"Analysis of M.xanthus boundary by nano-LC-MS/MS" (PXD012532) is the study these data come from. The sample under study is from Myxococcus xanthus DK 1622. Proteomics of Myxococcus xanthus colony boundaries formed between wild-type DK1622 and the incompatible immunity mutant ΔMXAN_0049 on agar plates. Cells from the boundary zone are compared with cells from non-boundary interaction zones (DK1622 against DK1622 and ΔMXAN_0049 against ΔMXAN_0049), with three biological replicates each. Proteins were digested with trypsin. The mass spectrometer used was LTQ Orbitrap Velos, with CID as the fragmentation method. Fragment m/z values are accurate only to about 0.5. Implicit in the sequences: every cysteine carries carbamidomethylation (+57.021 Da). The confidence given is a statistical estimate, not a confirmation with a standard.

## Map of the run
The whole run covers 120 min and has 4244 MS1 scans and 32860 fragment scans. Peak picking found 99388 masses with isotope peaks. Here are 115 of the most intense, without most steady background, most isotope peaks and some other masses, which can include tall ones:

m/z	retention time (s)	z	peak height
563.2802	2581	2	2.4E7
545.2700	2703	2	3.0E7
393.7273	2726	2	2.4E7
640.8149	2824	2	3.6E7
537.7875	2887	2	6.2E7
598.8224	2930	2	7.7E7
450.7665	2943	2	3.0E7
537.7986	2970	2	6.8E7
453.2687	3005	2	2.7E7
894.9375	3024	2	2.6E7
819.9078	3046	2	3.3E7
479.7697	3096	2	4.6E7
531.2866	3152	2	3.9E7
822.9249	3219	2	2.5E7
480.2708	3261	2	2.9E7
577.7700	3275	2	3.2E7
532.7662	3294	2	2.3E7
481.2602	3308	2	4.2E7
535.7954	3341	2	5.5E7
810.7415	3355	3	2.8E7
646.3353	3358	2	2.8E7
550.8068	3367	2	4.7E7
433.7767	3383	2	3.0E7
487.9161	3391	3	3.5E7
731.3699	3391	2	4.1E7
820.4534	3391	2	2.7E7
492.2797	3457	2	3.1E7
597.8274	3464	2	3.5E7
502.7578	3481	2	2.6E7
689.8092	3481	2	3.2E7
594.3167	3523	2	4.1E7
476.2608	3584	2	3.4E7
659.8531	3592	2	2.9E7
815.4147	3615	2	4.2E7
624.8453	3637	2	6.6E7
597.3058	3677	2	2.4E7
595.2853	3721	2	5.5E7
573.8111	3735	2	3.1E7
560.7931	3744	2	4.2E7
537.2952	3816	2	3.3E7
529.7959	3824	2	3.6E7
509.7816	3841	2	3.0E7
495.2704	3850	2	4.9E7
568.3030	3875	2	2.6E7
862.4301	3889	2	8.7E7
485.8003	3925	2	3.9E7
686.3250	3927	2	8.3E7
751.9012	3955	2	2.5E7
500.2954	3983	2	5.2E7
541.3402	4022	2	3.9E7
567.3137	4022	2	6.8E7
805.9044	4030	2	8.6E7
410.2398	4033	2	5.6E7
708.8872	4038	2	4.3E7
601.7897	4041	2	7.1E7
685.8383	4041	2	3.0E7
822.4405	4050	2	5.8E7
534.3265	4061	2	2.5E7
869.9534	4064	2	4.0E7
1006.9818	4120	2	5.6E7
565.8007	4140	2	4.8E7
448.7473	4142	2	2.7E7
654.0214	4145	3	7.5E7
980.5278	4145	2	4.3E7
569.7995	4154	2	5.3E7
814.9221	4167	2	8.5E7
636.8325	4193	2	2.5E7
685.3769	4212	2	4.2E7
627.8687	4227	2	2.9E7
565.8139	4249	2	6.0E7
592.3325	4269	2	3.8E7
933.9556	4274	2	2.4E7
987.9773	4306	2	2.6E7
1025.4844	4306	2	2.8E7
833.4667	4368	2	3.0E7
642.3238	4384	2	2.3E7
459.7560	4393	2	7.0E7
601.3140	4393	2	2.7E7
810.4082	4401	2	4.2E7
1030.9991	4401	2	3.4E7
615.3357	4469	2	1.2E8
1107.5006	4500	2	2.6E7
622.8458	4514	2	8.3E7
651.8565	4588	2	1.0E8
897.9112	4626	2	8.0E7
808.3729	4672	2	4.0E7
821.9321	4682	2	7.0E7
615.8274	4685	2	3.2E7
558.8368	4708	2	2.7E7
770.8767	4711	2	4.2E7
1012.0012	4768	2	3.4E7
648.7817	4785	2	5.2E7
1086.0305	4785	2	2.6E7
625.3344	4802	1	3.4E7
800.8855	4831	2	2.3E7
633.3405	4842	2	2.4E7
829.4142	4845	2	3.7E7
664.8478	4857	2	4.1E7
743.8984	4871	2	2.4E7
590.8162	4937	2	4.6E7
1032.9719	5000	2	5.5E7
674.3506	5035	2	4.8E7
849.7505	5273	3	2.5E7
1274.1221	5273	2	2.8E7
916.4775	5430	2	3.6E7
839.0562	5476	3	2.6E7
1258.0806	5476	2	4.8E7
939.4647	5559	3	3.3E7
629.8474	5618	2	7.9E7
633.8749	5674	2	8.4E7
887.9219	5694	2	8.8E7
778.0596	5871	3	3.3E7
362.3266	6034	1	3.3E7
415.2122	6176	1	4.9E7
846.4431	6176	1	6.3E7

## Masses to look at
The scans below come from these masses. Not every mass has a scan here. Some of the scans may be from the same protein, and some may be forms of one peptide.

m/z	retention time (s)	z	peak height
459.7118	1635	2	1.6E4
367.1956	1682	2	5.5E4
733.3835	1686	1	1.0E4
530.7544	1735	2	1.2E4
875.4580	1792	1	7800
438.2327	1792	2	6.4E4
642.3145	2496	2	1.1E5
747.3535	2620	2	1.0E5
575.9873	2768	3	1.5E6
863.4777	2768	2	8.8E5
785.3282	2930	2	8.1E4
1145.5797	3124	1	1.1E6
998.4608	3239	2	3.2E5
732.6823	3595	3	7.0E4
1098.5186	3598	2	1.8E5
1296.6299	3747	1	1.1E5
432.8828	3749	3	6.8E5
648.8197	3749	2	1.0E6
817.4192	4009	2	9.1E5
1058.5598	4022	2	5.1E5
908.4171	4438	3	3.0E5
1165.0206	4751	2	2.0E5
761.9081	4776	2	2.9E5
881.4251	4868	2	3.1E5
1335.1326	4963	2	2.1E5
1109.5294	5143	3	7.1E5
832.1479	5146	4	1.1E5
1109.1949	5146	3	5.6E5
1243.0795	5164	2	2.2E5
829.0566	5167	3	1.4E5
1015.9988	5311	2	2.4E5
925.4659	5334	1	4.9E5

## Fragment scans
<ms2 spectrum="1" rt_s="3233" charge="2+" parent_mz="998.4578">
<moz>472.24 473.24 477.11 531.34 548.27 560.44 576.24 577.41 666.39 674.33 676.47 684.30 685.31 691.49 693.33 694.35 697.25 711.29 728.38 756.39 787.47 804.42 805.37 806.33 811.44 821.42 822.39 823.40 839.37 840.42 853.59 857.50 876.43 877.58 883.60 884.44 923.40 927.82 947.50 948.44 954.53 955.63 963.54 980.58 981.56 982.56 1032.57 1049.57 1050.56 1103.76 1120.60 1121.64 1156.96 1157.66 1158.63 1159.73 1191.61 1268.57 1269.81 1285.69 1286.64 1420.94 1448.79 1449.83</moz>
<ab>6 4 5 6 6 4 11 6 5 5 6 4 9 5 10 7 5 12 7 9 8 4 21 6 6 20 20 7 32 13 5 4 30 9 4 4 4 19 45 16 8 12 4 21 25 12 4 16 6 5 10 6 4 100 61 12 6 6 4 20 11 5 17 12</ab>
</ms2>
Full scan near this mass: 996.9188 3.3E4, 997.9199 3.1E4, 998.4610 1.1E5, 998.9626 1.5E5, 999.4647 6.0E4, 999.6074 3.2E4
Possible peptides:
#1 AAGYGQYQPIAANDSAENR (prob. 0.99)
Fragment annotation: 472.24 = y4-NH3; 531.34 = b6-NH3; 548.27 = b6; 576.24 = y5; 674.33 = y6-NH3; 691.49 = y6; 693.33 = b7-H2O; 711.29 = b7; 787.47 = y7-H2O; 805.37 = y7; 806.33 = y7 13C; 811.44 = a8; 821.42 = b8-H2O; 839.37 = b8; 840.42 = b8 13C; 876.43 = y8; 877.58 = y8 13C; 927.82 = y17(2+); 947.50 = y9; 948.44 = y9 13C; 1032.57 = b10-NH3; 1049.57 = b10; 1050.56 = b10 13C; 1120.60 = b11; 1121.64 = b11 13C; 1157.66 = y11; 1158.63 = y11 13C; 1191.61 = b12; 1268.57 = y12-NH3; 1285.69 = y12; 1286.64 = y12 13C; 1448.79 = y13; 1449.83 = y13 13C

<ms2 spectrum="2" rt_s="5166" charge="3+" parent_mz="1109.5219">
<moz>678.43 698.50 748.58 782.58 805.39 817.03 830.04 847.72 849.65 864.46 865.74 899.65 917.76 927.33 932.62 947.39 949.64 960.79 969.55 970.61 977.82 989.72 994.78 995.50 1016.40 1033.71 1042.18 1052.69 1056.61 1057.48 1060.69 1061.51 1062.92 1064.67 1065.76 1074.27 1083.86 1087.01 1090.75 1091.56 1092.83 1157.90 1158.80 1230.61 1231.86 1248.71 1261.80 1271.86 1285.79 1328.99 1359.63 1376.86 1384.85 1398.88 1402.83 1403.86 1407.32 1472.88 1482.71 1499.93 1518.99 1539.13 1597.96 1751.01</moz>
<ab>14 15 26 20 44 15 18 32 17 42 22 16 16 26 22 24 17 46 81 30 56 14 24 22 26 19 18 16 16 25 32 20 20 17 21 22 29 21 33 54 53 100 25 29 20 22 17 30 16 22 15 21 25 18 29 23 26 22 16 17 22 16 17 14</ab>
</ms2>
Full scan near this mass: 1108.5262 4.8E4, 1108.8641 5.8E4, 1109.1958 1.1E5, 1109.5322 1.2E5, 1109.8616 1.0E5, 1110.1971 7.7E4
Possible peptides:
#1 SLQN(+0.98)AGVDPTFLSAAGYGQYQPIAANDSAENR (prob. 0.20)
#2 SLQNAGVDPTFLSAAGYGQ(+0.98)YQPIAANDSAENR (prob. 0.20)
#3 SLQ(+0.98)NAGVDPTFLSAAGYGQYQPIAANDSAENR (prob. 0.15)
#4 SLQNAGVDPTFLSAAGYGQYQPIAANDSAENR selected as M+1 (prob. 0.05)
Fragment annotation (first sequence): 805.39 = y7; 847.72 = b17(2+); 947.39 = y9; 1042.18 = y20(2+); 1060.69 = y10; 1061.51 = y10 13C; 1157.90 = y11; 1158.80 = y11 13C; 1261.80 = b25(2+); 1285.79 = y12; 1328.99 = y25(2+); 1384.85 = b14-H2O; 1402.83 = b14; 1403.86 = b14 13C; 1499.93 = y29(2+); 1751.01 = b18

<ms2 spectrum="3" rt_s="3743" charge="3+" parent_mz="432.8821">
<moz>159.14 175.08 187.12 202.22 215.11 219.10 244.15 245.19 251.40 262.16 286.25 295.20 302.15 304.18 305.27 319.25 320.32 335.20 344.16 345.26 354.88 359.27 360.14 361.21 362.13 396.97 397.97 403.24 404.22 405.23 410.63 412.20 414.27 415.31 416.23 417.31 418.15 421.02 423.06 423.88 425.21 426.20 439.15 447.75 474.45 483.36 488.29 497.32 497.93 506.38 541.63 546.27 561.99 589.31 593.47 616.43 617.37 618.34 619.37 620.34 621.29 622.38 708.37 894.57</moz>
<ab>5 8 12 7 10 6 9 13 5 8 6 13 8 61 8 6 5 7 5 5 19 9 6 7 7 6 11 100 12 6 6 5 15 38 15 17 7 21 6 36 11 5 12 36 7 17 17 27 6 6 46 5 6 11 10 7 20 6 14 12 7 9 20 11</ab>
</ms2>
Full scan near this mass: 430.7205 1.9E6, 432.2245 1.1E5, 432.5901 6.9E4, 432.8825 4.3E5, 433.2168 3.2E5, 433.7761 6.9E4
Possible peptides:
#1 LHGLGDDWVER (prob. 0.99)
Fragment annotation: 159.14 = imm(W); 175.08 = y1; 295.20 = y4(2+); 304.18 = y2; 354.88 = b7(2+); 403.24 = y3; 404.22 = y3 13C; 447.75 = b8(2+); 488.29 = b9-H2O(2+); 497.32 = b9(2+); 561.99 = b10(2+); 589.31 = y4; 708.37 = b7; 894.57 = b8

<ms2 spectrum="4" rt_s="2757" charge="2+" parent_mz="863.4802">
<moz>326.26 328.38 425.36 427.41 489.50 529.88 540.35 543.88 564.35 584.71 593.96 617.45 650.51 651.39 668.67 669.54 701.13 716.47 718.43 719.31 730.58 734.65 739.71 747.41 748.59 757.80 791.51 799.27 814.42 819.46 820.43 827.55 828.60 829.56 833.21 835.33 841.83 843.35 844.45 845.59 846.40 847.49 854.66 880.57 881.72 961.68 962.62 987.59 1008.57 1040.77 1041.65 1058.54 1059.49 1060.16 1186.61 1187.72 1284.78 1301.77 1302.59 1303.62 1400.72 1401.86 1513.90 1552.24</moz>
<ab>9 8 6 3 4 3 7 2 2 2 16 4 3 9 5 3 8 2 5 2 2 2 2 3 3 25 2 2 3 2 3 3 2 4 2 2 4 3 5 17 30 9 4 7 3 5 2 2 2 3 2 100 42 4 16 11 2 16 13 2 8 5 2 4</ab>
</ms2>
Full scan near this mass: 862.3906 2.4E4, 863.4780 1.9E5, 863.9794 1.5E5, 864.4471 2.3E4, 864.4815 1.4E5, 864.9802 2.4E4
Possible peptides:
#1 VIIVDKPDQTQSQVR (prob. 0.99)
Fragment annotation: 326.26 = b3; 425.36 = b4; 529.88 = y9(2+); 540.35 = b5; 593.96 = y10(2+); 617.45 = y5; 650.51 = b6-H2O; 651.39 = b6-NH3 or y11(2+); 701.13 = y12(2+); 718.43 = y6; 719.31 = y6 13C; 757.80 = y13(2+); 846.40 = y7; 847.49 = y7 13C; 854.66 = precursor-H2O(2+); 880.57 = b8; 881.72 = b8 13C; 1008.57 = b9; 1058.54 = y9; 1059.49 = y9 13C; 1186.61 = y10; 1187.72 = y10 13C; 1301.77 = y11; 1302.59 = y11 13C; 1400.72 = y12; 1401.86 = y12 13C; 1513.90 = y13

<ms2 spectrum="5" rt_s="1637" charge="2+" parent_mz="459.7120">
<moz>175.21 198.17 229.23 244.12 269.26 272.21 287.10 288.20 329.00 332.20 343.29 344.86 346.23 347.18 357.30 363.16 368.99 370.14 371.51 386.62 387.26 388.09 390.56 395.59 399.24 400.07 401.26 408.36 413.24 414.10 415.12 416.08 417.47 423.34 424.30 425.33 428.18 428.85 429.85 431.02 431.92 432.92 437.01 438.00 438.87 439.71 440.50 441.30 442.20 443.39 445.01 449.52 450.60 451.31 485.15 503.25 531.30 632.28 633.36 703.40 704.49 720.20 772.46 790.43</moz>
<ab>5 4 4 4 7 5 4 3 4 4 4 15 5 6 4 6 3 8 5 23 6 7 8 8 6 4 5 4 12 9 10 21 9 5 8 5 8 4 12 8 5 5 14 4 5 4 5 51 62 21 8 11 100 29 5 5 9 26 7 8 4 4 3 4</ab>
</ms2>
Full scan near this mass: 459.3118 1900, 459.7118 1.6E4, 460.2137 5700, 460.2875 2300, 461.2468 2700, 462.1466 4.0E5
Possible peptides:
#1 AGSATDPDGK (prob. 0.95)
Fragment annotation: 198.17 = b3-H2O; 269.26 = b4-H2O; 287.10 = b4; 370.14 = b5-H2O; 388.09 = b5; 399.24 = y4-NH3; 416.08 = y4; 450.60 = precursor-H2O(2+); 485.15 = b6-H2O; 503.25 = b6; 531.30 = y5; 632.28 = y6; 633.36 = y6 13C; 703.40 = y7; 704.49 = y7 13C; 790.43 = y8

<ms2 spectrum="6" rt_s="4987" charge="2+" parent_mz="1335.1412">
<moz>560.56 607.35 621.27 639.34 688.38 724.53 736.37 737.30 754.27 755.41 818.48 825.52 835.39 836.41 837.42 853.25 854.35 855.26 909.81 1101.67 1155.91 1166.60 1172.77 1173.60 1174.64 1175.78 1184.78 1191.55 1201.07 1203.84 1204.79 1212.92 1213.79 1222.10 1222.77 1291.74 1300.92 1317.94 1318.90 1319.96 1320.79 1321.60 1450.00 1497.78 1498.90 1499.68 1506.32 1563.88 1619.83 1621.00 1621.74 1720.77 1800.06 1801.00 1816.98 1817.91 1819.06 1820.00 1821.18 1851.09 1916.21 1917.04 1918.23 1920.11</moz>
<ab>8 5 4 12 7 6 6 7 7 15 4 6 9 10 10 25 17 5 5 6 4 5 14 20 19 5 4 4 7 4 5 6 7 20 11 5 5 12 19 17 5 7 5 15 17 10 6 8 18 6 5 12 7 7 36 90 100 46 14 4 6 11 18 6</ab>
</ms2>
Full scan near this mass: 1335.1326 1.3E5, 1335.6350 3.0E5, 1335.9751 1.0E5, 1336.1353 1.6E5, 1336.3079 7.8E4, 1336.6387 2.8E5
Possible peptides:
#1 VEGHTDDVPTGGGQFPSNWELSLAR (prob. 0.90)
Fragment annotation: 621.27 = b6-H2O; 639.34 = b6; 688.38 = y6; 724.53 = y12(2+); 736.37 = b7-H2O; 754.27 = b7; 825.52 = a8; 835.39 = b8-H2O; 836.41 = b8-NH3; 853.25 = b8; 854.35 = b8 13C; 1172.77 = y10; 1204.79 = b13-H2O; 1222.77 = b13; 1497.78 = b15; 1498.90 = b15 13C; 1800.06 = y17-NH3; 1801.00 = y17-NH3 13C; 1816.98 = y17; 1916.21 = y18

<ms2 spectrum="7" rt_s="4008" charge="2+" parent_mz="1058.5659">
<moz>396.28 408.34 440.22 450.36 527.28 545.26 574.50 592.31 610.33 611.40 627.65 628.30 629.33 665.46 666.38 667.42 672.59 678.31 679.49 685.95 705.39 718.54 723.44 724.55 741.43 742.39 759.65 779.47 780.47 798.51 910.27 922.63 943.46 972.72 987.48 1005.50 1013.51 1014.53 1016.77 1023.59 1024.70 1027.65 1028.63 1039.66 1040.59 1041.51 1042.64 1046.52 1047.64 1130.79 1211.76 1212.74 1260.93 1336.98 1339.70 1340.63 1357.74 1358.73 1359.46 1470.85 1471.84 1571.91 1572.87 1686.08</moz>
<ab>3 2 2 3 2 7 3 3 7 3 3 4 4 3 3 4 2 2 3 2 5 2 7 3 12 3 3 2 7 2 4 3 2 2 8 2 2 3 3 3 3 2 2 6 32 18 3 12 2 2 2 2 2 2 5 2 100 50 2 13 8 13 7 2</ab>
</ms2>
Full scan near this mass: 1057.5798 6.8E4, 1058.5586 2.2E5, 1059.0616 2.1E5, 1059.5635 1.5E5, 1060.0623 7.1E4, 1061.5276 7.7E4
Possible peptides:
#1 ATTSALTLPTLHESTTSSGLK (prob. 0.90)
Fragment annotation: 527.28 = b6-H2O; 545.26 = b6; 592.31 = y6; 628.30 = b7-H2O; 679.49 = y13(2+); 741.43 = b8-H2O; 742.39 = b8-H2O 13C; 780.47 = y8; 972.72 = y19(2+); 1046.52 = y10; 1047.64 = y10 13C; 1339.70 = y13-H2O; 1357.74 = y13; 1358.73 = y13 13C; 1470.85 = y14; 1471.84 = y14 13C; 1571.91 = y15; 1572.87 = y15 13C

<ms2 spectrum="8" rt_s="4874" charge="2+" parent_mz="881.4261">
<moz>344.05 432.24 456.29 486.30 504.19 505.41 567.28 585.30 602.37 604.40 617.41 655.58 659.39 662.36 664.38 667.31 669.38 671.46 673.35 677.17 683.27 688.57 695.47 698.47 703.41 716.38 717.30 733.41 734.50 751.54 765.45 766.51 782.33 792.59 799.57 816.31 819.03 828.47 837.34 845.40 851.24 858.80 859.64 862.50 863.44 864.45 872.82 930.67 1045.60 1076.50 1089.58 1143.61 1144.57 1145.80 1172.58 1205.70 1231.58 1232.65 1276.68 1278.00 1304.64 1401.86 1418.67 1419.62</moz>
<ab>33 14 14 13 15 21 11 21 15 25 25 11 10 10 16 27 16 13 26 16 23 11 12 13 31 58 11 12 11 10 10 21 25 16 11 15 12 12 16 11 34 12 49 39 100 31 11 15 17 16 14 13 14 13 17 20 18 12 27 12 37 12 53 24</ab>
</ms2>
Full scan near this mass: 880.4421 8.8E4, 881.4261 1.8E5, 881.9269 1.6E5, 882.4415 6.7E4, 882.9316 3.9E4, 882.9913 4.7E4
Possible peptides:
#1 GLSDLACDAGEAGLSGIR (prob. 0.99)
Fragment annotation: 432.24 = y4; 486.30 = b5; 602.37 = y6; 673.35 = y7; 695.47 = y14(2+); 859.64 = y9; 872.82 = precursor-H2O(2+); 930.67 = y10; 1045.60 = y11; 1089.58 = b11; 1205.70 = y12; 1276.68 = y13

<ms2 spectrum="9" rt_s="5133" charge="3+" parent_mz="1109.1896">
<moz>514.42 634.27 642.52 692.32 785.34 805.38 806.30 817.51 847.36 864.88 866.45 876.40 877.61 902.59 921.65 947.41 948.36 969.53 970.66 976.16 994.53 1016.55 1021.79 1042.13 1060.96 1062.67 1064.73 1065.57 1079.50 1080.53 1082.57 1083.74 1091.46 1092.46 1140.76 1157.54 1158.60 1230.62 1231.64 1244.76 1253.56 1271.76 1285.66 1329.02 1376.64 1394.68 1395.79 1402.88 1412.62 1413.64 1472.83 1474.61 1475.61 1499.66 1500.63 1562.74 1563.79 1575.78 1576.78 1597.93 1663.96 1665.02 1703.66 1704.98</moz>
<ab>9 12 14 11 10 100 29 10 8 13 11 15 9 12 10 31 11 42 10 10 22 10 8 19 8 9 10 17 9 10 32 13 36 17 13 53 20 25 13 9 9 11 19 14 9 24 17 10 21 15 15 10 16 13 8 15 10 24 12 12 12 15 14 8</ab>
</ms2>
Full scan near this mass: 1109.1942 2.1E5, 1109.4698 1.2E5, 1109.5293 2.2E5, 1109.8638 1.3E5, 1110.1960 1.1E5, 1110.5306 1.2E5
Against scan 1, this peptide measures about 1329.65 Da heavier. Recurring here: scan 1's y7, y8, y9, y11 and y12.
Possible peptides:
#1 SLQNAGVDPTFLSAAGYGQYQPIAANDSAENR (prob. 0.90)
Fragment annotation: 514.42 = b5; 785.34 = b8; 805.38 = y7; 806.30 = y7 13C; 817.51 = y15(2+); 866.45 = b18-H2O(2+); 876.40 = y8; 947.41 = y9; 948.36 = y9 13C; 1042.13 = y20(2+); 1157.54 = y11; 1158.60 = y11 13C; 1285.66 = y12; 1472.83 = b15; 1576.78 = y14

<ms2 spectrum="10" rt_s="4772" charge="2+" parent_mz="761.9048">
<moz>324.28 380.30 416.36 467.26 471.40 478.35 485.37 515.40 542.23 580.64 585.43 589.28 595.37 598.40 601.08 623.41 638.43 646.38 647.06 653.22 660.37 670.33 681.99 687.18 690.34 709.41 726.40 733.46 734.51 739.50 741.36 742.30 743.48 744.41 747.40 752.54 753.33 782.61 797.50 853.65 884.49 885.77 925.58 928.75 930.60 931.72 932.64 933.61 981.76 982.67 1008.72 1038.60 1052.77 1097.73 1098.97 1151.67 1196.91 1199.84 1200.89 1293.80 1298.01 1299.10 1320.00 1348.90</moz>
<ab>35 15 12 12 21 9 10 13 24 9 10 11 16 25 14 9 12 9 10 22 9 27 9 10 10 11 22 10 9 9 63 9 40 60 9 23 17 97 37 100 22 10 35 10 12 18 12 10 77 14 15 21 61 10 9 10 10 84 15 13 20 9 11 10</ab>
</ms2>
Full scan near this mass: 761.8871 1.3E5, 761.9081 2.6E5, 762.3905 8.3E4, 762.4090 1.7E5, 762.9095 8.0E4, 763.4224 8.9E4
Possible peptides:
#1 YCFAQAPAVVVLGK (prob. 0.99)
Fragment annotation: 324.28 = b2; 416.36 = y4; 471.40 = b3; 515.40 = y5; 542.23 = b4; 670.33 = b5; 741.36 = b6; 742.30 = b6 13C; 782.61 = y8; 853.65 = y9; 981.76 = y10; 982.67 = y10 13C; 1052.77 = y11; 1199.84 = y12; 1200.89 = y12 13C

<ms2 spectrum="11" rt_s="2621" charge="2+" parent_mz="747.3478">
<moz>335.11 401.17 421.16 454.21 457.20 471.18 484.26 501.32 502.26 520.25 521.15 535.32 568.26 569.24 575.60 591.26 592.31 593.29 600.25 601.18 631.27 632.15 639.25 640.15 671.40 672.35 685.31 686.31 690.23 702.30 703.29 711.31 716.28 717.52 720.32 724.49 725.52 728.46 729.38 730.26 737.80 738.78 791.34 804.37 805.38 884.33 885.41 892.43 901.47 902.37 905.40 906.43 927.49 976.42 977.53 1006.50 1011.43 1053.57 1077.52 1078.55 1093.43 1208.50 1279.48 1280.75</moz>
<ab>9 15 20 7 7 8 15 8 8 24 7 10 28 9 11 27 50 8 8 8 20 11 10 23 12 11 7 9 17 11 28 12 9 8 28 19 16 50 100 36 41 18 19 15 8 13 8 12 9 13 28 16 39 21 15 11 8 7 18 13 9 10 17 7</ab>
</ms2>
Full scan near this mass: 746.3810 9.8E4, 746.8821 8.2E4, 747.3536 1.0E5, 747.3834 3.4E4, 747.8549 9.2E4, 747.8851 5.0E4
Possible peptides:
#1 TLADSNTAQGSLCR (prob. 0.90)
Fragment annotation: 335.11 = y2; 401.17 = b4; 471.18 = b5-NH3; 535.32 = y4; 592.31 = y5; 593.29 = y5 13C; 685.31 = b7-H2O; 686.31 = b7-NH3; 702.30 = y6-H2O; 703.29 = b7; 720.32 = y6; 791.34 = y7; 884.33 = b9-H2O; 892.43 = y8; 902.37 = b9; 1006.50 = y9; 1093.43 = y10; 1208.50 = y11; 1279.48 = y12

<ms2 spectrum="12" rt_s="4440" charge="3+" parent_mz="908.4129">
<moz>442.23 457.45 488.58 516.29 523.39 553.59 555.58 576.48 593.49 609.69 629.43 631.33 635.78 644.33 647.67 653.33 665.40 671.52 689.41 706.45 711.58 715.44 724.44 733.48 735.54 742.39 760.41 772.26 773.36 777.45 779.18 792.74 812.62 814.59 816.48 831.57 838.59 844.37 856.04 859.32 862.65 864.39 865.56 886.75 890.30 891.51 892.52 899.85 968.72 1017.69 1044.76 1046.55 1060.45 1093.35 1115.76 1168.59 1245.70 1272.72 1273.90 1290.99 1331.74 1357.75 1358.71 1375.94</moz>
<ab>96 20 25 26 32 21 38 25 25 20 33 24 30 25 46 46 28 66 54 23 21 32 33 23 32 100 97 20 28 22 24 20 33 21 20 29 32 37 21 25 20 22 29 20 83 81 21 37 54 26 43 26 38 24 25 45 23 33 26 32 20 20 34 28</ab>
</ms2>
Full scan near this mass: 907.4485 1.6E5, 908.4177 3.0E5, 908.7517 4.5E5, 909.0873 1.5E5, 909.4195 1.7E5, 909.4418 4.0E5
Possible peptides: unknown

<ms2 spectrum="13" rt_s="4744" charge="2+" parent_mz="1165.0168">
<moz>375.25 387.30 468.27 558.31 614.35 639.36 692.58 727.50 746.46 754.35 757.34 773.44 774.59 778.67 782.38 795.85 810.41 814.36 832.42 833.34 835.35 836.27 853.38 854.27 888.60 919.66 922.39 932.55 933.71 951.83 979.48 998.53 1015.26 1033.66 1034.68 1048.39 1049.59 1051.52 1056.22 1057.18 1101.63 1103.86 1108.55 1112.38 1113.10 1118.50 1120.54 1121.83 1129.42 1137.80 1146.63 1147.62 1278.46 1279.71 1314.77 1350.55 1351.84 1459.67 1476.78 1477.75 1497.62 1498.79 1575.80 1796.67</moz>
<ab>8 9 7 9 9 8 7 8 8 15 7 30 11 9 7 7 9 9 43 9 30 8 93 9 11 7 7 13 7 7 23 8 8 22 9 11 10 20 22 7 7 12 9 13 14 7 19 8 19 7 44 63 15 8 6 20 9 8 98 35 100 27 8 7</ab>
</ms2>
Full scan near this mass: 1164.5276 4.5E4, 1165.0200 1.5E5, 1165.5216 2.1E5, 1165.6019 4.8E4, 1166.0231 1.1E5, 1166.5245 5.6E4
Against scan 6, this peptide measures about 340.25 Da lighter. Recurring here: that scan's b6, b7, b8 and b15. Moved by the same mass: scan 6's y10 to 832.42 (y7 here), y17 to 1476.78 (y14 here), y18 to 1575.80 (y15 here).
Possible peptides:
#1 VEGHTDDVPTGGGQFPSNWELS (prob. 0.90)
Fragment annotation: 639.36 = b6; 754.35 = b7; 814.36 = y7-H2O; 832.42 = y7; 833.34 = y7 13C; 835.35 = b8-H2O; 836.27 = b8-H2O 13C; 853.38 = b8; 854.27 = b8 13C; 922.39 = a9; 932.55 = b9-H2O; 933.71 = b9-H2O 13C; 979.48 = y8; 1051.52 = b10; 1056.22 = b20(2+); 1108.55 = b11; 1146.63 = y10-H2O; 1147.62 = b12-H2O or y10-NH3; 1278.46 = y12; 1350.55 = b14; 1459.67 = y14-NH3; 1476.78 = y14; 1477.75 = y14 13C; 1497.62 = b15; 1498.79 = b15 13C; 1575.80 = y15

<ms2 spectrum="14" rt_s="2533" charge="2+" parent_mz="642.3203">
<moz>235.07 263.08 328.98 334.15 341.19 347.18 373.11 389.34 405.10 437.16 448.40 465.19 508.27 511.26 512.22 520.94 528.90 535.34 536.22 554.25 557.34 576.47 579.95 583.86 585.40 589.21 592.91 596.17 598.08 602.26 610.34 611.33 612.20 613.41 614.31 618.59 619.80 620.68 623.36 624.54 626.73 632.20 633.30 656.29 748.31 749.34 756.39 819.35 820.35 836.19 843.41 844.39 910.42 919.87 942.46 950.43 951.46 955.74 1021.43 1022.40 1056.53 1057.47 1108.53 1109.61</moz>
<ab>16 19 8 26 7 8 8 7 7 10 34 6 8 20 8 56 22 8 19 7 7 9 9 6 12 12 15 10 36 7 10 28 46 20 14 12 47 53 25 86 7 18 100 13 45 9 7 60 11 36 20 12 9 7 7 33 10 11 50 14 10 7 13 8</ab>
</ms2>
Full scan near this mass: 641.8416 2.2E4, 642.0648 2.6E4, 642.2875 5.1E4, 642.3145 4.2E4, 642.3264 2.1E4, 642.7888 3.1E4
Possible peptides: not identified

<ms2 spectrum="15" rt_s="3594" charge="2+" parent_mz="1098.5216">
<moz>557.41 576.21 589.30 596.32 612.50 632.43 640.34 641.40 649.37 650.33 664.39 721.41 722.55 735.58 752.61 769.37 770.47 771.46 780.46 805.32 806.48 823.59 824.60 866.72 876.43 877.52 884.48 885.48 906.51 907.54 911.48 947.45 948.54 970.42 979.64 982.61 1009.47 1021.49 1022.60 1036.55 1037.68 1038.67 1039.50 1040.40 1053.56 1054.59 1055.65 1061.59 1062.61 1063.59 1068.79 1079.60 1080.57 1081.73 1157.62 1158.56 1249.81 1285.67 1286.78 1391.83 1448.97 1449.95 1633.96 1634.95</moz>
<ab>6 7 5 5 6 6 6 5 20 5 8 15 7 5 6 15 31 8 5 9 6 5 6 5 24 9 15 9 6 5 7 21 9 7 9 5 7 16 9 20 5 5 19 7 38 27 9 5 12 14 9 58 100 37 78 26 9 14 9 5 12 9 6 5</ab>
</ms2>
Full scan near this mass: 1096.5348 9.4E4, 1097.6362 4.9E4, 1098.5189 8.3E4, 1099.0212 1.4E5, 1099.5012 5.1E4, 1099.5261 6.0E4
Relative to scan 1, this peptide measures about 200.13 Da heavier. The peaks in common include that scan's y5, y7, y8, y9, y11 and y12. Shifted by that mass: scan 1's b7 to 911.48 (b9 here), b8 to 1039.50 (b10 here), b10 to 1249.81 (b12 here), b12 to 1391.83 (b14 here).
Possible peptides:
#1 LSAAGYGQYQPIAANDSAENR (prob. 0.90)
Fragment annotation: 576.21 = y5; 805.32 = y7; 806.48 = y7 13C; 876.43 = y8; 877.52 = y8 13C; 911.48 = b9; 947.45 = y9; 948.54 = y9 13C; 1021.49 = b10-H2O; 1022.60 = b10-H2O 13C; 1039.50 = b10; 1040.40 = b10 13C; 1157.62 = y11; 1158.56 = y11 13C; 1249.81 = b12; 1285.67 = y12; 1286.78 = y12 13C; 1391.83 = b14

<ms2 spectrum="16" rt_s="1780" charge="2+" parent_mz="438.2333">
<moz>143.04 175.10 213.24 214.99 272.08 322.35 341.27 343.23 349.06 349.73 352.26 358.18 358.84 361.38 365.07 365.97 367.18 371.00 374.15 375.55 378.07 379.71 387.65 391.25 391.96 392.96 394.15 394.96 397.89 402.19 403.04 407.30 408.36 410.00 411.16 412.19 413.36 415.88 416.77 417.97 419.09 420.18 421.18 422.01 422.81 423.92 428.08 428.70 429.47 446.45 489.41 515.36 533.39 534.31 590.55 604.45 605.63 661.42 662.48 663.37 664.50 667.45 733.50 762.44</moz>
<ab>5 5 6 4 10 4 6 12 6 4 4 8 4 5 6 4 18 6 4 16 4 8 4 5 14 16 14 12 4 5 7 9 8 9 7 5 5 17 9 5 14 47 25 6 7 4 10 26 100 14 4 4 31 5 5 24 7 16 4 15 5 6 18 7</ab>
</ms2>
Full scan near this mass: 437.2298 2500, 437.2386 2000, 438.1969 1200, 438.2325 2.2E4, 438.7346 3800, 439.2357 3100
Possible peptides:
#1 AAEASATVR (prob. 0.99)
Fragment annotation: 272.08 = b3; 343.23 = b4; 429.47 = precursor-H2O(2+); 446.45 = y4; 515.36 = y5-H2O; 533.39 = y5; 534.31 = y5 13C; 604.45 = y6; 605.63 = y6 13C; 733.50 = y7

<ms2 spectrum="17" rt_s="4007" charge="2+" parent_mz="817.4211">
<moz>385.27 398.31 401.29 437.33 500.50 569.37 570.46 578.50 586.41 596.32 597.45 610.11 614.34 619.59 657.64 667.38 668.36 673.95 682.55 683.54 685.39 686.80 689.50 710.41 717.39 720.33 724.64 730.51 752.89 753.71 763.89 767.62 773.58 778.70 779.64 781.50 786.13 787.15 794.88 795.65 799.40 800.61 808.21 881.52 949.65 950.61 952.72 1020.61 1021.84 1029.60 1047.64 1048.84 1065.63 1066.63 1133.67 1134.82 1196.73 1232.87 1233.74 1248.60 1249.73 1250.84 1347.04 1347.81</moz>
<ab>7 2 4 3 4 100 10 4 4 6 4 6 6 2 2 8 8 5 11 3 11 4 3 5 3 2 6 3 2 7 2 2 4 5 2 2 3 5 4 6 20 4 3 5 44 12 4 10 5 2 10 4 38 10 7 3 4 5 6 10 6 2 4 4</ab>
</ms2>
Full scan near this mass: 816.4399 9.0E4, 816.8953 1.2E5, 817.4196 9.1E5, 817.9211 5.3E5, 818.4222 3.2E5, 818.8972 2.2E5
Possible peptides:
#1 WTGGPDAPVAIPAPER (prob. 0.99)
Fragment annotation: 401.29 = y3; 569.37 = y5; 570.46 = y5 13C; 586.41 = a6; 596.32 = b6-H2O; 614.34 = b6; 667.38 = b7-H2O; 673.95 = y14(2+); 682.55 = y6; 683.54 = y6 13C; 685.39 = b7; 881.52 = b9; 949.65 = y9; 950.61 = y9 13C; 1020.61 = y10; 1047.64 = b11-H2O; 1048.84 = b11-H2O 13C; 1065.63 = b11; 1066.63 = b11 13C; 1232.87 = y12; 1233.74 = b13

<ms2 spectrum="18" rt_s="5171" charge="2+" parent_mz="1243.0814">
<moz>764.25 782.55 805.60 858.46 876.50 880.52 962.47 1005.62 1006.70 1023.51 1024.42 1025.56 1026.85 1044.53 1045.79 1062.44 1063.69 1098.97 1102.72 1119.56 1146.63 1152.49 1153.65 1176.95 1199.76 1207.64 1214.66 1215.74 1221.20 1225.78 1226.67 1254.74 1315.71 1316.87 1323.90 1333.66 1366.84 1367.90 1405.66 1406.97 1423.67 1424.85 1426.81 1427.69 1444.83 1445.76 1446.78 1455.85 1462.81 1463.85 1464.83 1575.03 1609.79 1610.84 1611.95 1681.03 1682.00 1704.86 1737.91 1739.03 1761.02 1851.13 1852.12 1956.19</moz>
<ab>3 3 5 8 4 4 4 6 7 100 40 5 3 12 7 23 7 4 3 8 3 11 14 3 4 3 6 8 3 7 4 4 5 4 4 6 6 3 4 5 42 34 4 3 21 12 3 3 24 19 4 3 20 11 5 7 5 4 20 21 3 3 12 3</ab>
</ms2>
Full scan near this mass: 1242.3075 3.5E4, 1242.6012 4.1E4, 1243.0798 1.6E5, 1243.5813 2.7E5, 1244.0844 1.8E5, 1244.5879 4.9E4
Possible peptides:
#1 LATGEYLGAWGLTEPGSGSDASSMK (prob. 0.90)
Fragment annotation: 782.55 = y8; 858.46 = b9-H2O; 876.50 = b9; 1005.62 = y11-H2O; 1023.51 = y11; 1024.42 = y11 13C; 1044.53 = b10-H2O; 1062.44 = b10; 1119.56 = b11; 1152.49 = y12; 1214.66 = b12-H2O; 1315.71 = b13-H2O; 1316.87 = b13-H2O 13C; 1333.66 = b13; 1366.84 = y14; 1367.90 = y14 13C; 1405.66 = y15-H2O; 1423.67 = y15; 1424.85 = y15 13C; 1444.83 = b14-H2O; 1445.76 = b14-H2O 13C; 1462.81 = b14; 1463.85 = b14 13C; 1609.79 = y16; 1610.84 = y16 13C; 1737.91 = y18; 1739.03 = y18 13C; 1761.02 = b18

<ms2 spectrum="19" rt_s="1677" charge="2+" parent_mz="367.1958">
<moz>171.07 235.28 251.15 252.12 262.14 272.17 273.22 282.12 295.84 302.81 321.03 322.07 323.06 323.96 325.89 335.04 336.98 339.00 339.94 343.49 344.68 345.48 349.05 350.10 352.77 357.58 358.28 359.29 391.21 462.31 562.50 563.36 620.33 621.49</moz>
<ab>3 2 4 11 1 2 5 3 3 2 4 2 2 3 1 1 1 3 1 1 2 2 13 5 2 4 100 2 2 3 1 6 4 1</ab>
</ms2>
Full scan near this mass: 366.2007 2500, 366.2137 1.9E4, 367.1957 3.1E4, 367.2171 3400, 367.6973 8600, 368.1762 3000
Possible peptides:
#1 LGTAESR (prob. 0.98)
Fragment annotation: 171.07 = b2; 282.12 = y5(2+); 358.28 = precursor-H2O(2+); 391.21 = y3; 462.31 = y4; 563.36 = y5; 620.33 = y6; 621.49 = y6 13C

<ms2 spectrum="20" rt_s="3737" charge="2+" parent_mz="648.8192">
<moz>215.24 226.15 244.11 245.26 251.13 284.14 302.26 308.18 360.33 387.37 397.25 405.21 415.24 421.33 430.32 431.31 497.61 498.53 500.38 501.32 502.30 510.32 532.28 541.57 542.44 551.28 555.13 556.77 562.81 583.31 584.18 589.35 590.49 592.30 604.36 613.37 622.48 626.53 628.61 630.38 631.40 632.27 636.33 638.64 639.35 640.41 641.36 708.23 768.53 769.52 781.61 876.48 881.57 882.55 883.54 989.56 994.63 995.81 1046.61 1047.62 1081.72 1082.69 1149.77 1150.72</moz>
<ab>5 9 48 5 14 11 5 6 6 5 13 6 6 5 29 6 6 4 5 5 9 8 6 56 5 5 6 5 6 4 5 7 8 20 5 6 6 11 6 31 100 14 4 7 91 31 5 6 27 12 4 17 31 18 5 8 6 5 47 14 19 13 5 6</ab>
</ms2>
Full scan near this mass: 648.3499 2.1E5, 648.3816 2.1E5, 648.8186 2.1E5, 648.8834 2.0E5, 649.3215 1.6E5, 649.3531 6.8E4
Possible peptides:
#1 LHGLGDDWVER (prob. 0.99)
Fragment annotation: 251.13 = b2; 308.18 = b3; 421.33 = b4; 589.35 = y4; 592.30 = y10(2+); 639.35 = precursor-H2O(2+); 708.23 = b7; 876.48 = y7; 989.56 = y8; 1046.61 = y9; 1047.62 = y9 13C

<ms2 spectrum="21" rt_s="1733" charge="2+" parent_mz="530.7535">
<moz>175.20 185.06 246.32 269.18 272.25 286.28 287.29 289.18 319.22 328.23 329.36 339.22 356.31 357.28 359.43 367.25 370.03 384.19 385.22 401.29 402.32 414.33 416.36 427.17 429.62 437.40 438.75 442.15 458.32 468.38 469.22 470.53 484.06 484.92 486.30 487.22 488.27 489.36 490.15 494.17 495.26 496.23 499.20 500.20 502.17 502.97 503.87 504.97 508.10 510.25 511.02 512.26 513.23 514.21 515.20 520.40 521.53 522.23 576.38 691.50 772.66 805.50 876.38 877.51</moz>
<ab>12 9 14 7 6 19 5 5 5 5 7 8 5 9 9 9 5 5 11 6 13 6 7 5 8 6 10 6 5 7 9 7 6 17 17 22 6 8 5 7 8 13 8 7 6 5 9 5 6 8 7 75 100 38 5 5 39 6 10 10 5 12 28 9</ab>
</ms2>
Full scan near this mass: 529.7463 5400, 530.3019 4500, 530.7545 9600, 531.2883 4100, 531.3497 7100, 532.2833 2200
Relative to scan 1, this peptide measures about 935.41 Da lighter. Recurring here: that scan's y5, y6, y7 and y8. Shifted by that mass: that scan's b11 to 185.06 (b2 here).
Possible peptides:
#1 IAANDSAENR (prob. 0.99)
Fragment annotation: 175.20 = y1; 185.06 = b2; 272.25 = y2-NH3; 289.18 = y2; 401.29 = y3-NH3; 438.75 = y8(2+); 468.38 = b5-NH3; 489.36 = y4; 521.53 = precursor-H2O(2+); 576.38 = y5; 691.50 = y6; 805.50 = y7; 876.38 = y8; 877.51 = y8 13C

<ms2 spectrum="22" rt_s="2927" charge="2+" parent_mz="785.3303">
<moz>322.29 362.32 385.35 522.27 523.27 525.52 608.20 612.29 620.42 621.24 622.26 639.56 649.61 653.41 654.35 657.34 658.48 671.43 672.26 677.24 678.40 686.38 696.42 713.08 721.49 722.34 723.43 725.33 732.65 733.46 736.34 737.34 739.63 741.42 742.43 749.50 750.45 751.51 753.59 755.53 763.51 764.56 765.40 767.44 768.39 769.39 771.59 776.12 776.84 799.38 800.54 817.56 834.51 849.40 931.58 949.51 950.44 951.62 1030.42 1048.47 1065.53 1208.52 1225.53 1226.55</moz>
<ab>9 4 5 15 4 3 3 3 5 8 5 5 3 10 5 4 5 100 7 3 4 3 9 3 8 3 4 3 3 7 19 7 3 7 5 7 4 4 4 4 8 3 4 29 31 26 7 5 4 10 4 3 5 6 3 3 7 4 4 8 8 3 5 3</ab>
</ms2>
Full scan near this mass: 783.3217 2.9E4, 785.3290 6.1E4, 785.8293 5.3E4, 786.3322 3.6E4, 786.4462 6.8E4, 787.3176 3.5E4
Possible peptides:
#1 GADTCDTLDVCGASK (prob. 0.99)
Fragment annotation: 362.32 = y4; 522.27 = y5; 523.27 = y5 13C; 620.42 = b6; 621.24 = y6; 736.34 = y7; 737.34 = y7 13C; 834.51 = b8; 849.40 = y8; 949.51 = b9; 950.44 = y9; 951.62 = y9 13C; 1030.42 = b10-H2O; 1065.53 = y10; 1225.53 = y11; 1226.55 = y11 13C

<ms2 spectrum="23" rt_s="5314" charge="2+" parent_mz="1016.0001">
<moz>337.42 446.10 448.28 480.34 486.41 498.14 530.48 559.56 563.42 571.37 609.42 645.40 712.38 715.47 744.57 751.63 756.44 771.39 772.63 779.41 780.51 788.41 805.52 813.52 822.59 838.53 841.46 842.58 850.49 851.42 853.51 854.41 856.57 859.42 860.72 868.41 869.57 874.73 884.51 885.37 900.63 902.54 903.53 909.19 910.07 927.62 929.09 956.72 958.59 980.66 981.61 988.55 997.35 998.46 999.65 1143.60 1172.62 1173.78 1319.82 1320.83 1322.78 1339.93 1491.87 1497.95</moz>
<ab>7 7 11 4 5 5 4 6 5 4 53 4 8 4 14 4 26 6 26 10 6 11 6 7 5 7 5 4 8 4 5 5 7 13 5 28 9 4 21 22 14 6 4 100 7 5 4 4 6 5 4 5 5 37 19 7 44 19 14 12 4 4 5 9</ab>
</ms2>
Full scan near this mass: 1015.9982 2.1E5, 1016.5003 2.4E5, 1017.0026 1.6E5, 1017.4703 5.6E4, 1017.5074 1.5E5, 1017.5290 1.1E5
Possible peptides:
#1 DVPTGGGQFPSNWELSLAR (prob. 0.99)
Fragment annotation: 559.56 = y5; 712.38 = b8; 772.63 = y14-H2O(2+); 841.46 = b9-H2O; 856.57 = y7-H2O; 859.42 = b9; 909.19 = y17(2+); 958.59 = y18(2+); 988.55 = y8; 1172.62 = y10; 1173.78 = y10 13C; 1319.82 = y11; 1320.83 = y11 13C

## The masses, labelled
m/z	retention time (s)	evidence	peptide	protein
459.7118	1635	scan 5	AGSATDPDGK	Peptidase, M16 (Pitrilysin) family (Q1D624)
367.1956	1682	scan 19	LGTAESR	Chemotaxis protein MotB (Q1DE07)
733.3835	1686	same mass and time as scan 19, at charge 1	LGTAESR	Chemotaxis protein MotB (Q1DE07)
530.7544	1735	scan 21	IAANDSAENR	Chemotaxis protein MotB (Q1DE07)
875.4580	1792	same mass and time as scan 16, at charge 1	AAEASATVR	Right handed beta helix domain-containing protein (Q1DBT9)
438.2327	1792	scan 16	AAEASATVR	Right handed beta helix domain-containing protein (Q1DBT9)
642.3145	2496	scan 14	no label	-
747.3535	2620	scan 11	TLADSNTAQGSLCR	Metal dependent amidohydrolase (Q1DDX6)
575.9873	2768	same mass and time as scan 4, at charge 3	VIIVDKPDQTQSQVR	Peptidase, M16 (Pitrilysin) family (Q1D624)
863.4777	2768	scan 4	VIIVDKPDQTQSQVR	Peptidase, M16 (Pitrilysin) family (Q1D624)
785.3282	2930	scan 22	GADTCDTLDVCGASK	Metal dependent amidohydrolase (Q1DDX6)
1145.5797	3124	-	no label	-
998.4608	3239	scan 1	AAGYGQYQPIAANDSAENR	Chemotaxis protein MotB (Q1DE07)
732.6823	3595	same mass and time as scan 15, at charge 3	LSAAGYGQYQPIAANDSAENR	Chemotaxis protein MotB (Q1DE07)
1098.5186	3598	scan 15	LSAAGYGQYQPIAANDSAENR	Chemotaxis protein MotB (Q1DE07)
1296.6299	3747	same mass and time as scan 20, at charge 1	LHGLGDDWVER	Peptidase, M16 (Pitrilysin) family (Q1D624)
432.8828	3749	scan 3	LHGLGDDWVER	Peptidase, M16 (Pitrilysin) family (Q1D624)
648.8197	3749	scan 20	LHGLGDDWVER	Peptidase, M16 (Pitrilysin) family (Q1D624)
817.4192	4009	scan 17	WTGGPDAPVAIPAPER	Peptidase, M16 (Pitrilysin) family (Q1D624)
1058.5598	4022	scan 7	ATTSALTLPTLHESTTSSGLK	Peptidase, M16 (Pitrilysin) family (Q1D624)
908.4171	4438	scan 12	no label	-
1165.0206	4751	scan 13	VEGHTDDVPTGGGQFPSNWELS	Chemotaxis protein MotB (Q1DE07)
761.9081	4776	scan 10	YCFAQAPAVVVLGK	Peptidase, M16 (Pitrilysin) family (Q1D624)
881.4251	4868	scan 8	GLSDLACDAGEAGLSGIR	Right handed beta helix domain-containing protein (Q1DBT9)
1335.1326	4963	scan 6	VEGHTDDVPTGGGQFPSNWELSLAR	Chemotaxis protein MotB (Q1DE07)
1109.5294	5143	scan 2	SLQN(+0.98)AGVDPTFLSAAGYGQYQPIAANDSAENR (only a guess)	Chemotaxis protein MotB (Q1DE07), if the peptide is right
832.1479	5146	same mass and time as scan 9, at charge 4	SLQNAGVDPTFLSAAGYGQYQPIAANDSAENR	Chemotaxis protein MotB (Q1DE07)
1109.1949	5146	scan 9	SLQNAGVDPTFLSAAGYGQYQPIAANDSAENR	Chemotaxis protein MotB (Q1DE07)
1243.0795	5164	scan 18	LATGEYLGAWGLTEPGSGSDASSMK	Cyclohex-1-ene-1-carbonyl-CoA dehydrogenase (A0AAE6G0M5)
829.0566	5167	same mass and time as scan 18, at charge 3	LATGEYLGAWGLTEPGSGSDASSMK	Cyclohex-1-ene-1-carbonyl-CoA dehydrogenase (A0AAE6G0M5)
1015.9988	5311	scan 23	DVPTGGGQFPSNWELSLAR	Chemotaxis protein MotB (Q1DE07)
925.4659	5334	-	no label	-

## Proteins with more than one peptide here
- Scans 1, 6, 9, 13, 15, 19, 21 and 23: 8 peptides of Chemotaxis protein MotB (MXAN_0855, Q1DE07). These scans cover residues 73-79, 192-216 and 223-254 of its 267 residues. Scan 2 may belong here too.
- Scans 3, 4, 5, 7, 10, 17 and 20: 6 peptides of Peptidase, M16 (Pitrilysin) family (MXAN_3713, Q1D624). These scans cover residues 38-58, 78-87, 254-269, 276-290, 413-423 and 443-456 of its 479 residues.
- Scans 8 and 16: 2 peptides of Right handed beta helix domain-containing protein (MXAN_1632, Q1DBT9). These scans cover residues 137-145 and 555-572 of its 910 residues.
- Scans 11 and 22: 2 peptides of Metal dependent amidohydrolase (MXAN_0886, Q1DDX6). These scans cover residues 562-576 and 1505-1518 of its 1550 residues.